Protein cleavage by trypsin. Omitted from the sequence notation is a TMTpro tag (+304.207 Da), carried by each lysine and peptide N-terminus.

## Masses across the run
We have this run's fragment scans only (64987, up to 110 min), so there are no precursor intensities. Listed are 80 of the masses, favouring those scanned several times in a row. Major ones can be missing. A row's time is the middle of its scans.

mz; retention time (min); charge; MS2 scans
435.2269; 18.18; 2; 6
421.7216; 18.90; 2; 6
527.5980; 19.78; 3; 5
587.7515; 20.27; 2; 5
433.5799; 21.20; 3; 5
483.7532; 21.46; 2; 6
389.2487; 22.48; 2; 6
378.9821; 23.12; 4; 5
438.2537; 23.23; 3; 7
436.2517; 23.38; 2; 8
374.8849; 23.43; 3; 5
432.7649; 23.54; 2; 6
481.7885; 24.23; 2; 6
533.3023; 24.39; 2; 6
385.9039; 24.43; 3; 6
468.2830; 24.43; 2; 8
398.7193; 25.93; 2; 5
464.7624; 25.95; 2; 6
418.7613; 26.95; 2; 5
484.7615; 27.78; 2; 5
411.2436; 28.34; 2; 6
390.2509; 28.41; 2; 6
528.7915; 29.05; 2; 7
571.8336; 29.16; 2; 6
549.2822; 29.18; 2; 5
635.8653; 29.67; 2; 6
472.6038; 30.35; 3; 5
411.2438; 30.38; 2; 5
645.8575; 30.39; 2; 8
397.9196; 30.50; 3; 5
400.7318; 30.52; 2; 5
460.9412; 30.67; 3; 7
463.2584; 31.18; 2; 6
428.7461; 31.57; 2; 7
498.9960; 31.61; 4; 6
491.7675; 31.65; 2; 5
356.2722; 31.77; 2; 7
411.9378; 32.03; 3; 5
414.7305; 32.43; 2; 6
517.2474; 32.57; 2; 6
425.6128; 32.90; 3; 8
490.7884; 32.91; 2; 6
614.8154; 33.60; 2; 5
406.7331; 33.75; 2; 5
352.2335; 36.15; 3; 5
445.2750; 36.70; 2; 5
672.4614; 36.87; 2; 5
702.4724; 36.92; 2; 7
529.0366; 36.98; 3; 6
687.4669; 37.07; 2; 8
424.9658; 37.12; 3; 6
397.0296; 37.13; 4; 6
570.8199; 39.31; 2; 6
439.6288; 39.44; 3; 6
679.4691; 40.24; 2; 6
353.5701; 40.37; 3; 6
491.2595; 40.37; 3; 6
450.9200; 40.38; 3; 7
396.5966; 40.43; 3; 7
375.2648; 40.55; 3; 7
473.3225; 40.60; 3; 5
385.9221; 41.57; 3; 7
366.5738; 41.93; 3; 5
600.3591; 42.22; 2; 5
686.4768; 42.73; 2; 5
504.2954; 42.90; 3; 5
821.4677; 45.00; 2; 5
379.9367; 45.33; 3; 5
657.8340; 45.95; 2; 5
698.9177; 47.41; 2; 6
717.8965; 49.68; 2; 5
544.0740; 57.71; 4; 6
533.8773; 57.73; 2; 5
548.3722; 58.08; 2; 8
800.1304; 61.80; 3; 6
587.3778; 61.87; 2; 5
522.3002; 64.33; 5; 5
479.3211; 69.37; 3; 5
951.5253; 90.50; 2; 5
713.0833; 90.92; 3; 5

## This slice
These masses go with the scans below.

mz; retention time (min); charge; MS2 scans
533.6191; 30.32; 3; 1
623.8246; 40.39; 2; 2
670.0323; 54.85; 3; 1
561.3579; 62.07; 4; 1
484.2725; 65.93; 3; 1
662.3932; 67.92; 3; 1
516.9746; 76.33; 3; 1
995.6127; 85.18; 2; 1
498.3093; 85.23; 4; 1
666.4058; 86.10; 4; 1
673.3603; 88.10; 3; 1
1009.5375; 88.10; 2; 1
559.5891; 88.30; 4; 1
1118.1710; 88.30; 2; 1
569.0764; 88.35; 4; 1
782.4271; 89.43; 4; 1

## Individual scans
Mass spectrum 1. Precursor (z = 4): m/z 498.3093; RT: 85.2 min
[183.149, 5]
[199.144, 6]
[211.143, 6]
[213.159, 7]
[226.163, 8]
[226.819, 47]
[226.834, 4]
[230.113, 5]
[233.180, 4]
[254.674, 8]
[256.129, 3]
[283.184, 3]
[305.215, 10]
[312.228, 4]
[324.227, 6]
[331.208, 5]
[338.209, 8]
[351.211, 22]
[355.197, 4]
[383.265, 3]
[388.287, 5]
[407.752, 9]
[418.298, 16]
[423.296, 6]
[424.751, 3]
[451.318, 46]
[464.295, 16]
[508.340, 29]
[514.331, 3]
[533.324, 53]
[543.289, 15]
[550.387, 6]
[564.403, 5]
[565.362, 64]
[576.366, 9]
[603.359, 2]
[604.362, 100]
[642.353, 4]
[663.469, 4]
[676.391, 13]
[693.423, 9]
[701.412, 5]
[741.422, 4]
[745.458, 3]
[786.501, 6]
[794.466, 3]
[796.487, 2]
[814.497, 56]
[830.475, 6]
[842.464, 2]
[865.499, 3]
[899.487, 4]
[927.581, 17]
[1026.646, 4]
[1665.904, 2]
Explained peaks: y(1) +K 451.318 | y(1)++ 226.163 | y(2) +G 508.340 | y(2)++ 254.674 | y(3) +G 565.362 | y(3)++ 283.184 | y(4) +Q 693.423 | y(5) +T 794.466 | y(6) +A 865.499 | b(1) +L 418.298 | b(2) +D 533.324 | b(3) +A 604.362 | b(4) +P 701.412 | b(5) +L 814.497 | b(6) +I 927.581 | b(7) +V 1026.646 | y(4)-NH3 676.391 | b(5)-H2O 796.487 | a(3) 576.366 | a(5) 786.501 | internal-PL-CO 183.149 | internal-VV 199.144 | internal-PL 211.143 | internal-IV 213.159 | internal-TQ 230.113 | internal-IVV 312.228 | internal-PLI 324.227 | internal-IVVA 383.265 | internal-PLIV 423.296 | whole tag 305.215
ID: LDAPLIVVATQGGK
Probability correct: 0.99
Other candidates: none

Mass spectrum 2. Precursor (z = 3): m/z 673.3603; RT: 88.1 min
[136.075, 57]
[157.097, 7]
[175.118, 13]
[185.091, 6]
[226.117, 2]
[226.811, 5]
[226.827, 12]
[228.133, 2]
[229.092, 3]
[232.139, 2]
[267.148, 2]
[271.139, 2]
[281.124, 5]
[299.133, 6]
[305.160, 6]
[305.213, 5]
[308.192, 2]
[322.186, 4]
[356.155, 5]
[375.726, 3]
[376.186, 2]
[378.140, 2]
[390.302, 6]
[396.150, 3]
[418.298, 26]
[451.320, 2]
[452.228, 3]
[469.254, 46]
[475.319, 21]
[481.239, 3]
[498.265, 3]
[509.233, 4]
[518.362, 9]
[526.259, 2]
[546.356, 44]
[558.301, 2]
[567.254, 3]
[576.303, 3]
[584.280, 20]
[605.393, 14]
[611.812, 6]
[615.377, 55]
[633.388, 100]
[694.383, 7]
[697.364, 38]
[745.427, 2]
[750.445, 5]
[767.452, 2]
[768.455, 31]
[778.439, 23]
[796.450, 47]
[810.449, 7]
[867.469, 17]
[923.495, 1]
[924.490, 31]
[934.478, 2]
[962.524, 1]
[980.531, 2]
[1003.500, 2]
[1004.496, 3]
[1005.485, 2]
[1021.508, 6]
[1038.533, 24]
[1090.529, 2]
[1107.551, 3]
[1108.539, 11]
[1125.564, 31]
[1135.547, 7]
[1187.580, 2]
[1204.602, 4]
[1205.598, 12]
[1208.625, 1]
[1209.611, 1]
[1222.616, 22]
Explained peaks: y(1) +R 175.118 | y(2) +F 322.186 | y(3) +F 469.254 | y(4) +D 584.280 | y(5) +I 697.364 | y(6) +I 810.449 | y(7) +G 867.469 | y(8) +G 924.490 | y(9) +N 1038.533 | y(10) +S 1125.564 | y(11) +P 1222.616 | y(11)++ 611.812 | b(1) +L 418.298 | b(2) +G 475.319 | b(3) +A 546.356 | b(4) +S 633.388 | b(5) +Y 796.450 | b(7) +PS 980.531 | b(10) +NGG 1208.625 | y(2)-NH3 305.160 | y(3)-NH3 452.228 | y(4)-NH3 567.254 | y(9)-NH3 1021.508 | y(10)-H2O 1107.551 | y(10)-NH3 1108.539 | y(11)-H2O 1204.602 | y(11)-NH3 1205.598 | b(4)-H2O 615.377 | b(5)-H2O 778.439 | b(7)-H2O 962.524 | a(1) 390.302 | a(3) 518.362 | a(4) 605.393 | a(5) 768.455 | internal-PS-CO 157.097 | internal-PS 185.091 | internal-GGI 228.133 | internal-NGG 229.092 | internal-PSN-H2O 281.124 | internal-PSN 299.133 | internal-PSNG 356.155 | internal-IDF 376.186 | internal-PSNGGI 526.259 | imm Y 136.075 | whole tag 305.213
ID: LGASYPSNGGIIDFFR
Probability correct: 0.99
Other candidates: none

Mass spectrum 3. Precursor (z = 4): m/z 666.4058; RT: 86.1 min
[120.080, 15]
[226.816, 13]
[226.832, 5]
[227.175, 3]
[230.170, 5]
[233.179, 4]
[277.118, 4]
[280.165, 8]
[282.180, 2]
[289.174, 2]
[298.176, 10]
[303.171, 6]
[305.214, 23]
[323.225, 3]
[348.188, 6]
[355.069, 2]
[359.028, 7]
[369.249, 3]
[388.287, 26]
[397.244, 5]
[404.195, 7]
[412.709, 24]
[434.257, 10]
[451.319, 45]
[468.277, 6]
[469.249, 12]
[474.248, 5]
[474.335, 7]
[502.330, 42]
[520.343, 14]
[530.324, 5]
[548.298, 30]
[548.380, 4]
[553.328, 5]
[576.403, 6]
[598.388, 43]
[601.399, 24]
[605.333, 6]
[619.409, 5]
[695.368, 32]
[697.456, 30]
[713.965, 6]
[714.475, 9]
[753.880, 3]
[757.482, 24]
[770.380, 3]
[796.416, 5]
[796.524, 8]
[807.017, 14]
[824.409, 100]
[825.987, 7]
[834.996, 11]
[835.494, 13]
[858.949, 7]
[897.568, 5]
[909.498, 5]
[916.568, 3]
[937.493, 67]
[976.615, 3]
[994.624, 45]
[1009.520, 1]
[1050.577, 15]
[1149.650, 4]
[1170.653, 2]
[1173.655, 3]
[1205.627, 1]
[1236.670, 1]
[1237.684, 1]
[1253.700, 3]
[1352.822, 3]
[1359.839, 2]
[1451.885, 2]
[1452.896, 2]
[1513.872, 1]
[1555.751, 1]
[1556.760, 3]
Explained peaks: y(1) +K 451.319 | y(2) +F 598.388 | y(3) +V 697.456 | y(4) +V 796.524 | y(5) +T 897.568 | y(6) +P 994.624 | y(7)++ +K 713.965 | y(8)++ +S 757.482 | y(9)++ +V 807.017 | b(1) +E 434.257 | b(2) +N 548.298 | b(3) +F 695.368 | b(4) +E 824.409 | b(5) +L 937.493 | b(6) +L 1050.577 | b(7) +V 1149.650 | b(8) +S 1236.670 | b(9)++ +K 834.996 | y(6)-H2O 976.615 | b(9)-H2O++ 825.987 | a(4) 796.416 | a(5) 909.498 | internal-LL 227.175 | internal-FE 277.118 | internal-PTV-H2O 280.165 | internal-PTV 298.176 | internal-PTVV 397.244 | internal-SK-H2O 502.330 | internal-SK 520.343 | internal-VSK-H2O 601.399 | internal-VSK 619.409 | imm F 120.080 | whole tag 305.214 | b(9)++ M+1 835.494 | b(8) M+1 1237.684
ID: ENFELLVSKPTVVFK
Probability correct: 0.99
Other candidates: none

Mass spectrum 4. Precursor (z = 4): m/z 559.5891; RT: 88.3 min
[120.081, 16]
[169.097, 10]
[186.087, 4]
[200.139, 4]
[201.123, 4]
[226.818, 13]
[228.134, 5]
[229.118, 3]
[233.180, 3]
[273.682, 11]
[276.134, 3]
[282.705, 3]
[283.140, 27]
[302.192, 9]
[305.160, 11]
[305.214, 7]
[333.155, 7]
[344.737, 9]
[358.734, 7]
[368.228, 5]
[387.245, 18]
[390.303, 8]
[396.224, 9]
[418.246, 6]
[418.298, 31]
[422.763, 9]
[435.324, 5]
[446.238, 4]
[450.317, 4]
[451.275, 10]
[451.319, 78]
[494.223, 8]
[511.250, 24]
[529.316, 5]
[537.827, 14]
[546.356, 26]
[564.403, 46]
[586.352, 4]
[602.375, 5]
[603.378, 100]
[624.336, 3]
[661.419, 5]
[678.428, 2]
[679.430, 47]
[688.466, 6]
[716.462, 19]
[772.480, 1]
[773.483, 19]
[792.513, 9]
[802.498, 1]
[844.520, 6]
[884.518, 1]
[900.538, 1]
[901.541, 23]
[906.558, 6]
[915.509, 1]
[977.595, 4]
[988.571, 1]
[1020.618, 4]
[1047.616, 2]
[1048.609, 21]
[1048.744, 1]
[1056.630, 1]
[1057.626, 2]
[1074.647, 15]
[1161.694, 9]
Explained peaks: y(1) +K 451.319 | y(2) +L 564.403 | y(2)++ 282.705 | y(3) +D 679.430 | y(4) +L 792.513 | y(5) +N 906.558 | y(6) +A 977.595 | y(7) +P 1074.647 | y(7)++ 537.827 | b(1) +I 418.298 | b(2) +Q 546.356 | b(3) +G 603.378 | b(4) +I 716.462 | b(5) +G 773.483 | b(6) +A 844.520 | b(7) +G 901.541 | b(8) +F 1048.609 | b(9) +I 1161.694 | y(3)-H2O 661.419 | y(7)-H2O 1056.630 | y(7)-NH3 1057.626 | y(7)-NH3++ 529.316 | b(3)-NH3 586.352 | b(7)-NH3 884.518 | a(1) 390.303 | a(4) 688.466 | a(8) 1020.618 | internal-PA 169.097 | internal-QG 186.087 | internal-NL-CO 200.139 | internal-LD-CO 201.123 | internal-NL 228.134 | internal-LD 229.118 | internal-AGF 276.134 | internal-PAN 283.140 | internal-GAGF 333.155 | internal-IPAN 396.224 | internal-PANLD 511.250 | internal-PANLDL 624.336 | imm F 120.081 | whole tag 305.214
ID: IQGIGAGFIPANLDLK
Probability correct: 0.99
Other candidates: none

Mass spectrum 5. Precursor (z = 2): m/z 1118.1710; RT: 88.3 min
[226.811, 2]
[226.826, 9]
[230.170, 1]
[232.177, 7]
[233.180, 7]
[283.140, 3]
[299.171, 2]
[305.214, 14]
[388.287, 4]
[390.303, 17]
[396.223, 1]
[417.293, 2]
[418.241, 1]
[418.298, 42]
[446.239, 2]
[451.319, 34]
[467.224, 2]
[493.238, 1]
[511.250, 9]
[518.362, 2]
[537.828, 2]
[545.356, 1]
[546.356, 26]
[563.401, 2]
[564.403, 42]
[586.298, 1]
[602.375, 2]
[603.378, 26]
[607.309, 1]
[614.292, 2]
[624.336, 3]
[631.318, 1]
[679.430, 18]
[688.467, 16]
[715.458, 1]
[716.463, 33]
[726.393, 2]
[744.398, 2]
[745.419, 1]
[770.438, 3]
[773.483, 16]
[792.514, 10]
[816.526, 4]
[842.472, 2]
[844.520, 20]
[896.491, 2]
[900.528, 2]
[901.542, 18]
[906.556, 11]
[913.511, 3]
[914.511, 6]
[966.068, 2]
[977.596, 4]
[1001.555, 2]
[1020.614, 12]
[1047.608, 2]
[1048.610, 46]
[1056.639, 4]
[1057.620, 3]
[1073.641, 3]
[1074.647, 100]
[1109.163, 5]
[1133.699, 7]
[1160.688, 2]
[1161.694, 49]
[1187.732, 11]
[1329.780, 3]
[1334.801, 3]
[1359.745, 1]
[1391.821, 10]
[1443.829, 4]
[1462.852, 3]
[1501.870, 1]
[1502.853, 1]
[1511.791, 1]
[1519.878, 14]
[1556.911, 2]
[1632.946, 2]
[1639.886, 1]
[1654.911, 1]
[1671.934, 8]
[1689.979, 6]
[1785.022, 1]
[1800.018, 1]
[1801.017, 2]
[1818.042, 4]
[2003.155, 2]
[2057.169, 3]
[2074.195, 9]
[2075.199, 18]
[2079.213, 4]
Same neutral mass as scan 4, in a different charge state and at about the same time. The peaks in common include that scan's b(9), y(1), y(2), y(3), y(4), y(5), y(6) and y(7).
Explained peaks: y(1) +K 451.319 | y(2) +L 564.403 | y(3) +D 679.430 | y(4) +L 792.514 | y(5) +N 906.556 | y(6) +A 977.596 | y(7) +P 1074.647 | y(8) +I 1187.732 | y(9) +F 1334.801 | y(10) +G 1391.821 | y(11) +A 1462.852 | y(12) +G 1519.878 | y(14) +GI 1689.979 | y(15) +Q 1818.042 | b(1) +I 418.298 | b(2) +Q 546.356 | b(3) +G 603.378 | b(4) +I 716.463 | b(5) +G 773.483 | b(6) +A 844.520 | b(7) +G 901.542 | b(8) +F 1048.610 | b(9) +I 1161.694 | b(11) +PA 1329.780 | b(12) +N 1443.829 | b(13) +L 1556.911 | b(14) +D 1671.934 | b(15) +L 1785.022 | y(7)-H2O 1056.639 | y(7)-NH3 1057.620 | y(12)-H2O 1501.870 | y(12)-NH3 1502.853 | y(15)-H2O 1800.018 | y(15)-NH3 1801.017 | b(14)-NH3 1654.911 | a(1) 390.303 | a(2) 518.362 | a(4) 688.467 | a(6) 816.526 | a(8) 1020.614 | a(9) 1133.699 | precursor-H2O++ 1109.163 | internal-PAN 283.140 | internal-QGI 299.171 | internal-IPAN 396.223 | internal-PANLD 511.250 | internal-PANLDL 624.336 | whole tag 305.214
ID: IQGIGAGFIPANLDLK
Probability correct: 0.99
Other candidates: none

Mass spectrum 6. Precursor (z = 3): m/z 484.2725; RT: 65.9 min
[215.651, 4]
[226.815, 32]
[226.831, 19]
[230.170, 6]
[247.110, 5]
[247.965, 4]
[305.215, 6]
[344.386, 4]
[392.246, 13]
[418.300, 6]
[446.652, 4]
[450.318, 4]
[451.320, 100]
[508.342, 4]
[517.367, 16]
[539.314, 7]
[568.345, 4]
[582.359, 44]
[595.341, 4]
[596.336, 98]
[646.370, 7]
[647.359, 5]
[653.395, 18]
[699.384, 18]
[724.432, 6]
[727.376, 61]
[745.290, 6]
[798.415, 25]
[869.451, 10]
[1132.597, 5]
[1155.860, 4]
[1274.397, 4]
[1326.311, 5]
Explained peaks: y(1) +K 451.320 | y(2) +M 582.359 | y(3) +A 653.395 | y(4) +A 724.432 | b(1) +S 392.246 | b(2) +F 539.314 | b(3) +G 596.336 | b(4) +M 727.376 | b(5) +A 798.415 | b(6) +A 869.451 | a(3) 568.345 | a(4) 699.384 | whole tag 305.215
ID: SFGMAAMK
Probability correct: 0.99
Other candidates: none

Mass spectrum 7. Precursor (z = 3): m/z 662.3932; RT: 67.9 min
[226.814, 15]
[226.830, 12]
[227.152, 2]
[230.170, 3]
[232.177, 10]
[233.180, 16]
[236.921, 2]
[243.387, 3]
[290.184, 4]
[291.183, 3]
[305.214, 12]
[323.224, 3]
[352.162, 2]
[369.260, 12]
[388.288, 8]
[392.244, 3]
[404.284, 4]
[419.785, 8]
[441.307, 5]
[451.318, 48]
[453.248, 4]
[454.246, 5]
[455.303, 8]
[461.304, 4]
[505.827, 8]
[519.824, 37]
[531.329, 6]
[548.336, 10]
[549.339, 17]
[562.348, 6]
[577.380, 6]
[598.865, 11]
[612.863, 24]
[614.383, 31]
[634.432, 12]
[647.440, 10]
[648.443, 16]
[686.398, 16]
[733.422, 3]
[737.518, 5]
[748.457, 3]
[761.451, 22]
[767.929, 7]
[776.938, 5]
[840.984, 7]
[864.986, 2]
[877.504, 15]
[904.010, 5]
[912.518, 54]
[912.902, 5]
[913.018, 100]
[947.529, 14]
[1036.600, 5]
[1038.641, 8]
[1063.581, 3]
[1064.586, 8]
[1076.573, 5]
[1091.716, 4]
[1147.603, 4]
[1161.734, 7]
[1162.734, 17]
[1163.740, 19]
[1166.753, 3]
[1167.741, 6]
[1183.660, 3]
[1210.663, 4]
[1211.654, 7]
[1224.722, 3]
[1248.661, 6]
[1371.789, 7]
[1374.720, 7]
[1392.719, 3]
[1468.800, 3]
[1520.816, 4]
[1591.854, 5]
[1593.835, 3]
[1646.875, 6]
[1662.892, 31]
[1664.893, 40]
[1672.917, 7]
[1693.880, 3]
Explained peaks: y(1) +K 451.318 | y(2) +Y 614.383 | y(3) +F 761.451 | y(4) +W 947.529 | y(5) +E 1076.573 | y(6) +A 1147.603 | y(7) +T 1248.661 | b(1) +K 737.518 | b(1)++ 369.260 | b(2)++ +T 419.785 | b(3)++ +A 455.303 | b(4) +E 1038.641 | b(4)++ 519.824 | b(5) +W 1224.722 | b(5)++ 612.863 | b(6) +F 1371.789 | b(6)++ 686.398 | b(7)++ +Y 767.929 | whole tag 305.214
ID: KTAEWFYK
Probability correct: 0.99
Other candidates: none

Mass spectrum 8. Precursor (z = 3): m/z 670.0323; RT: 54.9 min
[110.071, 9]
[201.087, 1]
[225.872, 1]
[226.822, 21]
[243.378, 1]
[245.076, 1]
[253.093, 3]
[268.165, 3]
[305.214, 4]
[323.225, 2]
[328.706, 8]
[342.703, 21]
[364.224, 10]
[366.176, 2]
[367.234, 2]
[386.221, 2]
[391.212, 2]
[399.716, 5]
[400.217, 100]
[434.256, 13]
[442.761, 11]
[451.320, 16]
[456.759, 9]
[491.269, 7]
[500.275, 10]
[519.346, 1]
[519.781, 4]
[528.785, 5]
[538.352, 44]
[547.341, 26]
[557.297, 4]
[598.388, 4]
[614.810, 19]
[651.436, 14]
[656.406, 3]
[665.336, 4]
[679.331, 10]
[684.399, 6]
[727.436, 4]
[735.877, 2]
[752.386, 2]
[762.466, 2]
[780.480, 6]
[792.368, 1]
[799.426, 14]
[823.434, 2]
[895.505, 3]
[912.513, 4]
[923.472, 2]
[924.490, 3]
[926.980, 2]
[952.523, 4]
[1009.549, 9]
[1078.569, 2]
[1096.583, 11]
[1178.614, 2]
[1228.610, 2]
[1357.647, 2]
Explained peaks: y(1) +K 451.320 | y(2) +S 538.352 | y(3) +L 651.436 | y(4) +E 780.480 | y(5) +D 895.505 | y(6) +G 952.523 | y(7) +G 1009.549 | y(8) +S 1096.583 | b(1) +E 434.256 | b(2) +L 547.341 | b(3) +H 684.399 | b(3)++ 342.703 | b(4) +D 799.426 | b(4)++ 400.217 | b(5) +I 912.513 | b(5)++ 456.759 | b(6)++ +S 500.275 | b(7)++ +G 528.785 | b(8)++ +G 557.297 | b(9) +D 1228.610 | b(9)++ 614.810 | b(10) +E 1357.647 | b(10)++ 679.331 | b(11)++ +L 735.877 | y(4)-H2O 762.466 | y(8)-H2O 1078.569 | b(4)-H2O++ 391.212 | b(6)-H2O++ 491.269 | b(7)-H2O++ 519.781 | a(2) 519.346 | a(3) 656.406 | internal-DE 245.076 | internal-HD 253.093 | internal-LHD 366.176 | imm H 110.071 | whole tag 305.214
ID: ELHDISGGDELSK
Probability correct: 0.99
Other candidates: none

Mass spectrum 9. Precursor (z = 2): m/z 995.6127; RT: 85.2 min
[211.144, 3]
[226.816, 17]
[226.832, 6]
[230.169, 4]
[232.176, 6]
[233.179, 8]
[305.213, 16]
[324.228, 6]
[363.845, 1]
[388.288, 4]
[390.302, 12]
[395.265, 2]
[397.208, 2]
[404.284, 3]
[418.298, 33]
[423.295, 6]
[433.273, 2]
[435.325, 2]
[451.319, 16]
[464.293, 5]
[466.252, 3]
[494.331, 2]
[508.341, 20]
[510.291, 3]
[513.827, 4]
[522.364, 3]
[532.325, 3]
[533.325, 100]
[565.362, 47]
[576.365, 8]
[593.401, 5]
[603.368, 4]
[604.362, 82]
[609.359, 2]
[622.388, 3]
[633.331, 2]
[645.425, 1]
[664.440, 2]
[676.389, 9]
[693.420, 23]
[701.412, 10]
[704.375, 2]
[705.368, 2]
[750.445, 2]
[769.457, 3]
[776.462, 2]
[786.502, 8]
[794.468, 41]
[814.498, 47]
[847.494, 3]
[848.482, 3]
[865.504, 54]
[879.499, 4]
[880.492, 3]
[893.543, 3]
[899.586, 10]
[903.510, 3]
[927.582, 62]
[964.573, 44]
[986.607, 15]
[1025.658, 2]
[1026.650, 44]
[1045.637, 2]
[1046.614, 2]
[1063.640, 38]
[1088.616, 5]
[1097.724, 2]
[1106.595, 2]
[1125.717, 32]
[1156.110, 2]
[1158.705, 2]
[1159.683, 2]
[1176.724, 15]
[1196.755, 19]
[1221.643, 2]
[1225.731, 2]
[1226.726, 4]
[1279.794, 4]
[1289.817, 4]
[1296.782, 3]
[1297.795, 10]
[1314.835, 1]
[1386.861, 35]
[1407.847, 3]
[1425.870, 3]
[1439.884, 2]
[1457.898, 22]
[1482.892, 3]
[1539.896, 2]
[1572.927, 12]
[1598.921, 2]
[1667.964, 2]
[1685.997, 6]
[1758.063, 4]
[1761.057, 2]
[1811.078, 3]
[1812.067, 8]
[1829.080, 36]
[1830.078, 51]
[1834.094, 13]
Same neutral mass as scan 1, at another charge and at about the same time. Recurring here: that scan's b(6), b(7), y(1), y(2), y(3), y(4), y(5) and y(6).
Explained peaks: y(1) +K 451.319 | y(2) +G 508.341 | y(3) +G 565.362 | y(4) +Q 693.420 | y(5) +T 794.468 | y(6) +A 865.504 | y(7) +V 964.573 | y(8) +V 1063.640 | y(8)++ 532.325 | y(9) +I 1176.724 | y(10) +L 1289.817 | y(11) +P 1386.861 | y(12) +A 1457.898 | y(13) +D 1572.927 | b(1) +L 418.298 | b(2) +D 533.325 | b(3) +A 604.362 | b(4) +P 701.412 | b(5) +L 814.498 | b(6) +I 927.582 | b(7) +V 1026.650 | b(8) +V 1125.717 | b(9) +A 1196.755 | b(10) +T 1297.795 | b(11) +Q 1425.870 | b(12) +G 1482.892 | b(13) +G 1539.896 | y(4)-NH3 676.389 | y(5)-H2O 776.462 | y(6)-H2O 847.494 | y(6)-NH3 848.482 | y(8)-H2O 1045.637 | y(8)-NH3 1046.614 | y(9)-H2O 1158.705 | y(12)-H2O 1439.884 | b(10)-H2O 1279.794 | b(11)-H2O 1407.847 | a(1) 390.302 | a(3) 576.365 | a(5) 786.502 | a(6) 899.586 | a(8) 1097.724 | precursor-H2O++ 986.607 | internal-PL 211.144 | internal-PLI 324.228 | internal-APLI 395.265 | internal-DAPL 397.208 | internal-PLIV 423.295 | internal-PLIVV 522.364 | internal-PLIVVA 593.401 | whole tag 305.213
ID: LDAPLIVVATQGGK
Probability correct: 0.99
Other candidates: none

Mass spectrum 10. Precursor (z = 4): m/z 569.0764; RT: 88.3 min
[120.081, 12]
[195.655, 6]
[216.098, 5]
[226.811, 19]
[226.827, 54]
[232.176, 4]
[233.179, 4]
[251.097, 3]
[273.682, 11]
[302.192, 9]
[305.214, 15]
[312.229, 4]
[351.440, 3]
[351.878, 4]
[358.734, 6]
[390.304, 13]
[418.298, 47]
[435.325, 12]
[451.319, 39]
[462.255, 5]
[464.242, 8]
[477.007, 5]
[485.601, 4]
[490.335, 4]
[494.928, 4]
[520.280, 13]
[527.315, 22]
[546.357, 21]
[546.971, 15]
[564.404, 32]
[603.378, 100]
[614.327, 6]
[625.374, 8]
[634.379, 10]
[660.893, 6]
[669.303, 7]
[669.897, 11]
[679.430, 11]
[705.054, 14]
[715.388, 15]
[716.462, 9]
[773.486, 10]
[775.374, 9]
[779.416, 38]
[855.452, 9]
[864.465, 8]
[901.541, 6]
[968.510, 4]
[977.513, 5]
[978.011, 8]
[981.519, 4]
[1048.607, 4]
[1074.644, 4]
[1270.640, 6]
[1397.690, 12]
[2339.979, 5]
Explained peaks: none made
ID: none found

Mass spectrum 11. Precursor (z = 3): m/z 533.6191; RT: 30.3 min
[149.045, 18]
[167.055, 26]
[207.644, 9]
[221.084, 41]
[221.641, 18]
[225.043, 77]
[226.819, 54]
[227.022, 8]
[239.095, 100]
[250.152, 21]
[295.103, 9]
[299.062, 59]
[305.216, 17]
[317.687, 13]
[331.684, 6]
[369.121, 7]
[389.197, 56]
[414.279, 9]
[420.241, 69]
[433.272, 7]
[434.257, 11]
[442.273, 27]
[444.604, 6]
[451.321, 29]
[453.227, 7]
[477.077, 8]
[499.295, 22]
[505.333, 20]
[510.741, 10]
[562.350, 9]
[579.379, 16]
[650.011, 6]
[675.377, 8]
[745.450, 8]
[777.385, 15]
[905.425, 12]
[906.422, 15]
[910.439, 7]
Explained peaks: y(1) +K 451.321 | y(2) +Q 579.379 | b(1) +H 442.273 | b(1)++ 221.641 | b(2) +G 499.295 | b(2)++ 250.152 | b(3)++ +Y 331.684 | b(4) +D 777.385 | b(4)++ 389.197 | b(5)++ +Q 453.227 | b(6)++ +D 510.741 | y(2)-NH3 562.350 | a(1) 414.279 | whole tag 305.216
ID: HGYDQDQK
Probability correct: 0.99
Other candidates: none

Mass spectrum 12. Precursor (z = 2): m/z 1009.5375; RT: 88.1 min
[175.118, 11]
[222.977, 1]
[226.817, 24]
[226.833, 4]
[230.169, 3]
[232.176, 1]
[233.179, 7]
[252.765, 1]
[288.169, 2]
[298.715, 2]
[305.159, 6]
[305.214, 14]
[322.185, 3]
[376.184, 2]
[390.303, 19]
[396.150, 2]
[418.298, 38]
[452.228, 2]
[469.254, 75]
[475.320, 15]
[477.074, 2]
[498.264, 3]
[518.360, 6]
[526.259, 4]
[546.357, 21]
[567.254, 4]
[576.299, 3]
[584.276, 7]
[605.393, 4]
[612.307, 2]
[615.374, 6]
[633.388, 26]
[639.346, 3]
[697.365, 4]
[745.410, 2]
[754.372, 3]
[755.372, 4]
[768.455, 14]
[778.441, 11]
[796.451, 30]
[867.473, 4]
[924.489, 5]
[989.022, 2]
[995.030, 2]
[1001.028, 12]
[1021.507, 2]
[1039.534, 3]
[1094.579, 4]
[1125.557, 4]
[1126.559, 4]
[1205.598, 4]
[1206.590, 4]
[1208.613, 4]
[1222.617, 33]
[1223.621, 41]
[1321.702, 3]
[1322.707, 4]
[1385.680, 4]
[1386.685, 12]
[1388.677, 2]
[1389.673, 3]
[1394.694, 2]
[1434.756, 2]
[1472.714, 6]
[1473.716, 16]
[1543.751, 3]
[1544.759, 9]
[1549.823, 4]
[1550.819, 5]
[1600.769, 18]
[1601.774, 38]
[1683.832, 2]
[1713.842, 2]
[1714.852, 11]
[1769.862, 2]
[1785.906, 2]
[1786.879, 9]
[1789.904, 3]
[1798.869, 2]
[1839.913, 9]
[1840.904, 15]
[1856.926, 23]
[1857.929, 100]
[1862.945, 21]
The same neutral mass as scan 2, at another charge and at about the same time. The peaks in common include scan 2's y(2), y(3), y(4), y(5), y(7), y(8), y(10) and y(11).
Explained peaks: y(1) +R 175.118 | y(2) +F 322.185 | y(3) +F 469.254 | y(4) +D 584.276 | y(5) +I 697.365 | y(7) +GI 867.473 | y(8) +G 924.489 | y(10) +SN 1125.557 | y(11) +P 1222.617 | y(12) +Y 1385.680 | y(13) +S 1472.714 | y(14) +A 1543.751 | y(15) +G 1600.769 | b(1) +L 418.298 | b(2) +G 475.320 | b(3) +A 546.357 | b(4) +S 633.388 | b(5) +Y 796.451 | b(8) +PSN 1094.579 | b(10) +GG 1208.613 | b(11) +I 1321.702 | b(13) +ID 1549.823 | y(2)-NH3 305.159 | y(3)-NH3 452.228 | y(4)-NH3 567.254 | y(9)-NH3 1021.507 | y(11)-NH3 1205.598 | b(4)-H2O 615.374 | b(5)-H2O 778.441 | a(1) 390.303 | a(3) 518.360 | a(4) 605.393 | a(5) 768.455 | precursor-NH3++ 1001.028 | internal-IDF 376.184 | internal-PSNGGI 526.259 | whole tag 305.214 | y(10) M+1 1126.559 | y(11) M+1 1223.621 | b(11) M+1 1322.707 | b(13) M+1 1550.819
ID: LGASYPSNGGIIDFFR
Probability correct: 0.99
Other candidates: none

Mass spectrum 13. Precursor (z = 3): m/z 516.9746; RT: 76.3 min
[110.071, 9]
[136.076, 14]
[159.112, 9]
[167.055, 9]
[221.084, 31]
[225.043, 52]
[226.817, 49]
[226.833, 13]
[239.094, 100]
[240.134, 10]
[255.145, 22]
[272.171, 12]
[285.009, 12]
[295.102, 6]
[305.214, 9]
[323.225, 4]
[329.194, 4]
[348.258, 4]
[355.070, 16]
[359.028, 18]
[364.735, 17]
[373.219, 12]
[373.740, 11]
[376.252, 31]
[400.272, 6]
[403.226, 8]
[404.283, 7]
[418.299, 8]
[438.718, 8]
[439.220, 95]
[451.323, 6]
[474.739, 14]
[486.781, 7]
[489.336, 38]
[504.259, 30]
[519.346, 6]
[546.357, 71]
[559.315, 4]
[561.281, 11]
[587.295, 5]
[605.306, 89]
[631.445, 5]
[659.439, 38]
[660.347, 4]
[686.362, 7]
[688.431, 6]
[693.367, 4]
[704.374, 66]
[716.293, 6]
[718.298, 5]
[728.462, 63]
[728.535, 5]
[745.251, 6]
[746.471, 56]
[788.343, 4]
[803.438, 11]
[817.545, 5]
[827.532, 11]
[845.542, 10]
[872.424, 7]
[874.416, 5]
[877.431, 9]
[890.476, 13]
Explained peaks: y(2) +PR 272.171 | y(3) +T 373.219 | y(4) +M 504.259 | y(5) +T 605.306 | y(6) +V 704.374 | y(7) +V 803.438 | y(8) +S 890.476 | b(1) +A 376.252 | b(2) +I 489.336 | b(3) +G 546.357 | b(4) +L 659.439 | b(5) +S 746.471 | b(6) +V 845.542 | y(2)-NH3 255.145 | y(5)-H2O 587.295 | y(6)-H2O 686.362 | b(5)-H2O 728.462 | b(6)-H2O 827.532 | a(1) 348.258 | a(4) 631.445 | a(6) 817.545 | whole tag 305.214
ID: AIGLSVVTMTPR
Probability correct: 0.99
Other candidates: none

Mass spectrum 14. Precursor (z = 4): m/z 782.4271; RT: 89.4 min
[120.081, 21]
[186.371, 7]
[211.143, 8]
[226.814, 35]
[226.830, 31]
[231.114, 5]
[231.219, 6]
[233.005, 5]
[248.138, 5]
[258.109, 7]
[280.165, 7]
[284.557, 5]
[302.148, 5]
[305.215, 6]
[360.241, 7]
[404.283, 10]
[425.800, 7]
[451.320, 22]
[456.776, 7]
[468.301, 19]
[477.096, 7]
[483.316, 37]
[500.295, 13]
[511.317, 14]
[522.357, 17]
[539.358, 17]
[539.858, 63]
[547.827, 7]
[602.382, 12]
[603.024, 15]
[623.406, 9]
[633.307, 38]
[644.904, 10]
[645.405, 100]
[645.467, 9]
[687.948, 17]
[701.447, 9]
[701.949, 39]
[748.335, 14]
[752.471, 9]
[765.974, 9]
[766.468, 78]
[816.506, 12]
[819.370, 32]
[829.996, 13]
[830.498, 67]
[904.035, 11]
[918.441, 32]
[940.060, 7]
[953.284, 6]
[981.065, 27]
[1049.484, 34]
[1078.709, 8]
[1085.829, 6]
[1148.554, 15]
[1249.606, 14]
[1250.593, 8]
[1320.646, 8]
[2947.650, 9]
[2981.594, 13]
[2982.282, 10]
Explained peaks: y(5) 633.307 | y(6) +D 748.335 | y(7) +A 819.370 | y(8) +V 918.441 | y(9) +M 1049.484 | y(10) +V 1148.554 | y(11) +T 1249.606 | y(12) +A 1320.646 | b(2)++ +KI 425.800 | b(3)++ +D 483.316 | b(4) +L 1078.709 | b(4)++ 539.858 | b(6)++ +PN 645.405 | b(7)++ +I 701.949 | b(8)++ +E 766.468 | b(9)++ +Q 830.498 | b(10)++ +F 904.035 | b(12)-H2O++ 981.065 | internal-LP 211.143 | internal-VM 231.114 | internal-EQ 258.109 | imm F 120.081 | whole tag 305.215
ID: KIDLPNIEQFATVMVADGYTHR
Probability correct: 0.99
Other candidates: none

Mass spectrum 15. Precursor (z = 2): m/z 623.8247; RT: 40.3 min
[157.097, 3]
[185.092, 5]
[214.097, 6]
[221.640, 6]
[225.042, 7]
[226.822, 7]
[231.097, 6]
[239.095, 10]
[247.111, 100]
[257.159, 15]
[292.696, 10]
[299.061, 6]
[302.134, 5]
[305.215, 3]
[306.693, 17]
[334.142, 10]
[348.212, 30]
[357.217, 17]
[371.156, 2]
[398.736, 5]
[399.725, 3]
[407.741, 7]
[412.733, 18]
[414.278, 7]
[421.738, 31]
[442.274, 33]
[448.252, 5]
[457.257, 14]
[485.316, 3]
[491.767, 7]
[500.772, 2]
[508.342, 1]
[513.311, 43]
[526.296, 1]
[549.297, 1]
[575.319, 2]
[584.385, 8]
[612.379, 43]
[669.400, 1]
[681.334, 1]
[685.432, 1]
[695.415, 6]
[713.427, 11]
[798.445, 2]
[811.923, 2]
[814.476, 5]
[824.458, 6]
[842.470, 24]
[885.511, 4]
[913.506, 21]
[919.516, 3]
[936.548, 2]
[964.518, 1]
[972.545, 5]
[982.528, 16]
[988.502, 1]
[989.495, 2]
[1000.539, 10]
Explained peaks: y(2) +PM 247.111 | y(3) +S 334.142 | b(1) +H 442.274 | b(2) +A 513.311 | b(3) +V 612.379 | b(4) +T 713.427 | b(4)++ 357.217 | b(5) +E 842.470 | b(5)++ 421.738 | b(6) +A 913.506 | b(6)++ 457.257 | b(7) +S 1000.539 | b(7)++ 500.772 | b(8)++ +P 549.297 | b(4)-H2O 695.415 | b(4)-H2O++ 348.212 | b(5)-H2O 824.458 | b(5)-H2O++ 412.733 | b(6)-H2O++ 448.252 | b(7)-H2O 982.528 | b(7)-H2O++ 491.767 | a(1) 414.278 | a(2) 485.316 | a(3) 584.385 | a(4) 685.432 | a(5) 814.476 | a(6) 885.511 | a(7) 972.545 | internal-SP-CO 157.097 | internal-SP 185.092 | internal-TE 231.097 | internal-TEA 302.134 | whole tag 305.215
ID: HAVTEASPM
Probability correct: 0.99
Other candidates: none

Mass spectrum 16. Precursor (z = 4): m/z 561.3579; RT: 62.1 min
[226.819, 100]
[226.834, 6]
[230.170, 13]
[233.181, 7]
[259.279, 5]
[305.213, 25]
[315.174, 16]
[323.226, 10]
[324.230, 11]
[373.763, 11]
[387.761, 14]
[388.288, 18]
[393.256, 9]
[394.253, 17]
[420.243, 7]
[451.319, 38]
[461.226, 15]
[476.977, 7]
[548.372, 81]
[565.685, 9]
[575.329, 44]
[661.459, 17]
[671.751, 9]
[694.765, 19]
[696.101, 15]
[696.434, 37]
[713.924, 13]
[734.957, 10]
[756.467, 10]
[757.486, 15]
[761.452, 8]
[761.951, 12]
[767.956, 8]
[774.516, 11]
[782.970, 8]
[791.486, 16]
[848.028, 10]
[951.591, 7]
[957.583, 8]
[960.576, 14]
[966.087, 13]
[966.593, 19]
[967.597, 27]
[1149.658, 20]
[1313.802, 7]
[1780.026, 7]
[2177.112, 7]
Explained peaks: y(1) +K 451.319 | y(2) +P 548.372 | y(3) +I 661.459 | y(7)++ 734.957 | b(4) 774.516 | b(4)++ 387.761 | b(7) +PYD 1149.658 | b(7)++ 575.329 | b(8)++ +K 791.486 | b(9)++ +I 848.028 | b(9)+++ 565.685 | b(4)-NH3 757.486 | b(8)-NH3++ 782.970 | whole tag 305.213
ID: RTLVPYDKIPK
Probability correct: 0.99
Other candidates: none

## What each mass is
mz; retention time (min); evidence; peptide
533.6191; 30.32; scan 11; HGYDQDQK
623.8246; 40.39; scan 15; HAVTEASPM
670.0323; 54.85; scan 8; ELHDISGGDELSK
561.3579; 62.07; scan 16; RTLVPYDKIPK
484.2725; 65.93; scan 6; SFGMAAMK
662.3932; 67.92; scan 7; KTAEWFYK
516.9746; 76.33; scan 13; AIGLSVVTMTPR
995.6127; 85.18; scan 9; LDAPLIVVATQGGK
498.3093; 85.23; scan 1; LDAPLIVVATQGGK
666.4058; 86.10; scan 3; ENFELLVSKPTVVFK
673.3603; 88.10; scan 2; LGASYPSNGGIIDFFR
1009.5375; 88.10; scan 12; LGASYPSNGGIIDFFR
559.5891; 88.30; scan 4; IQGIGAGFIPANLDLK
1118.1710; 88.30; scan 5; IQGIGAGFIPANLDLK
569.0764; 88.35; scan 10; unknown
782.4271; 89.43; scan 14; KIDLPNIEQFATVMVADGYTHR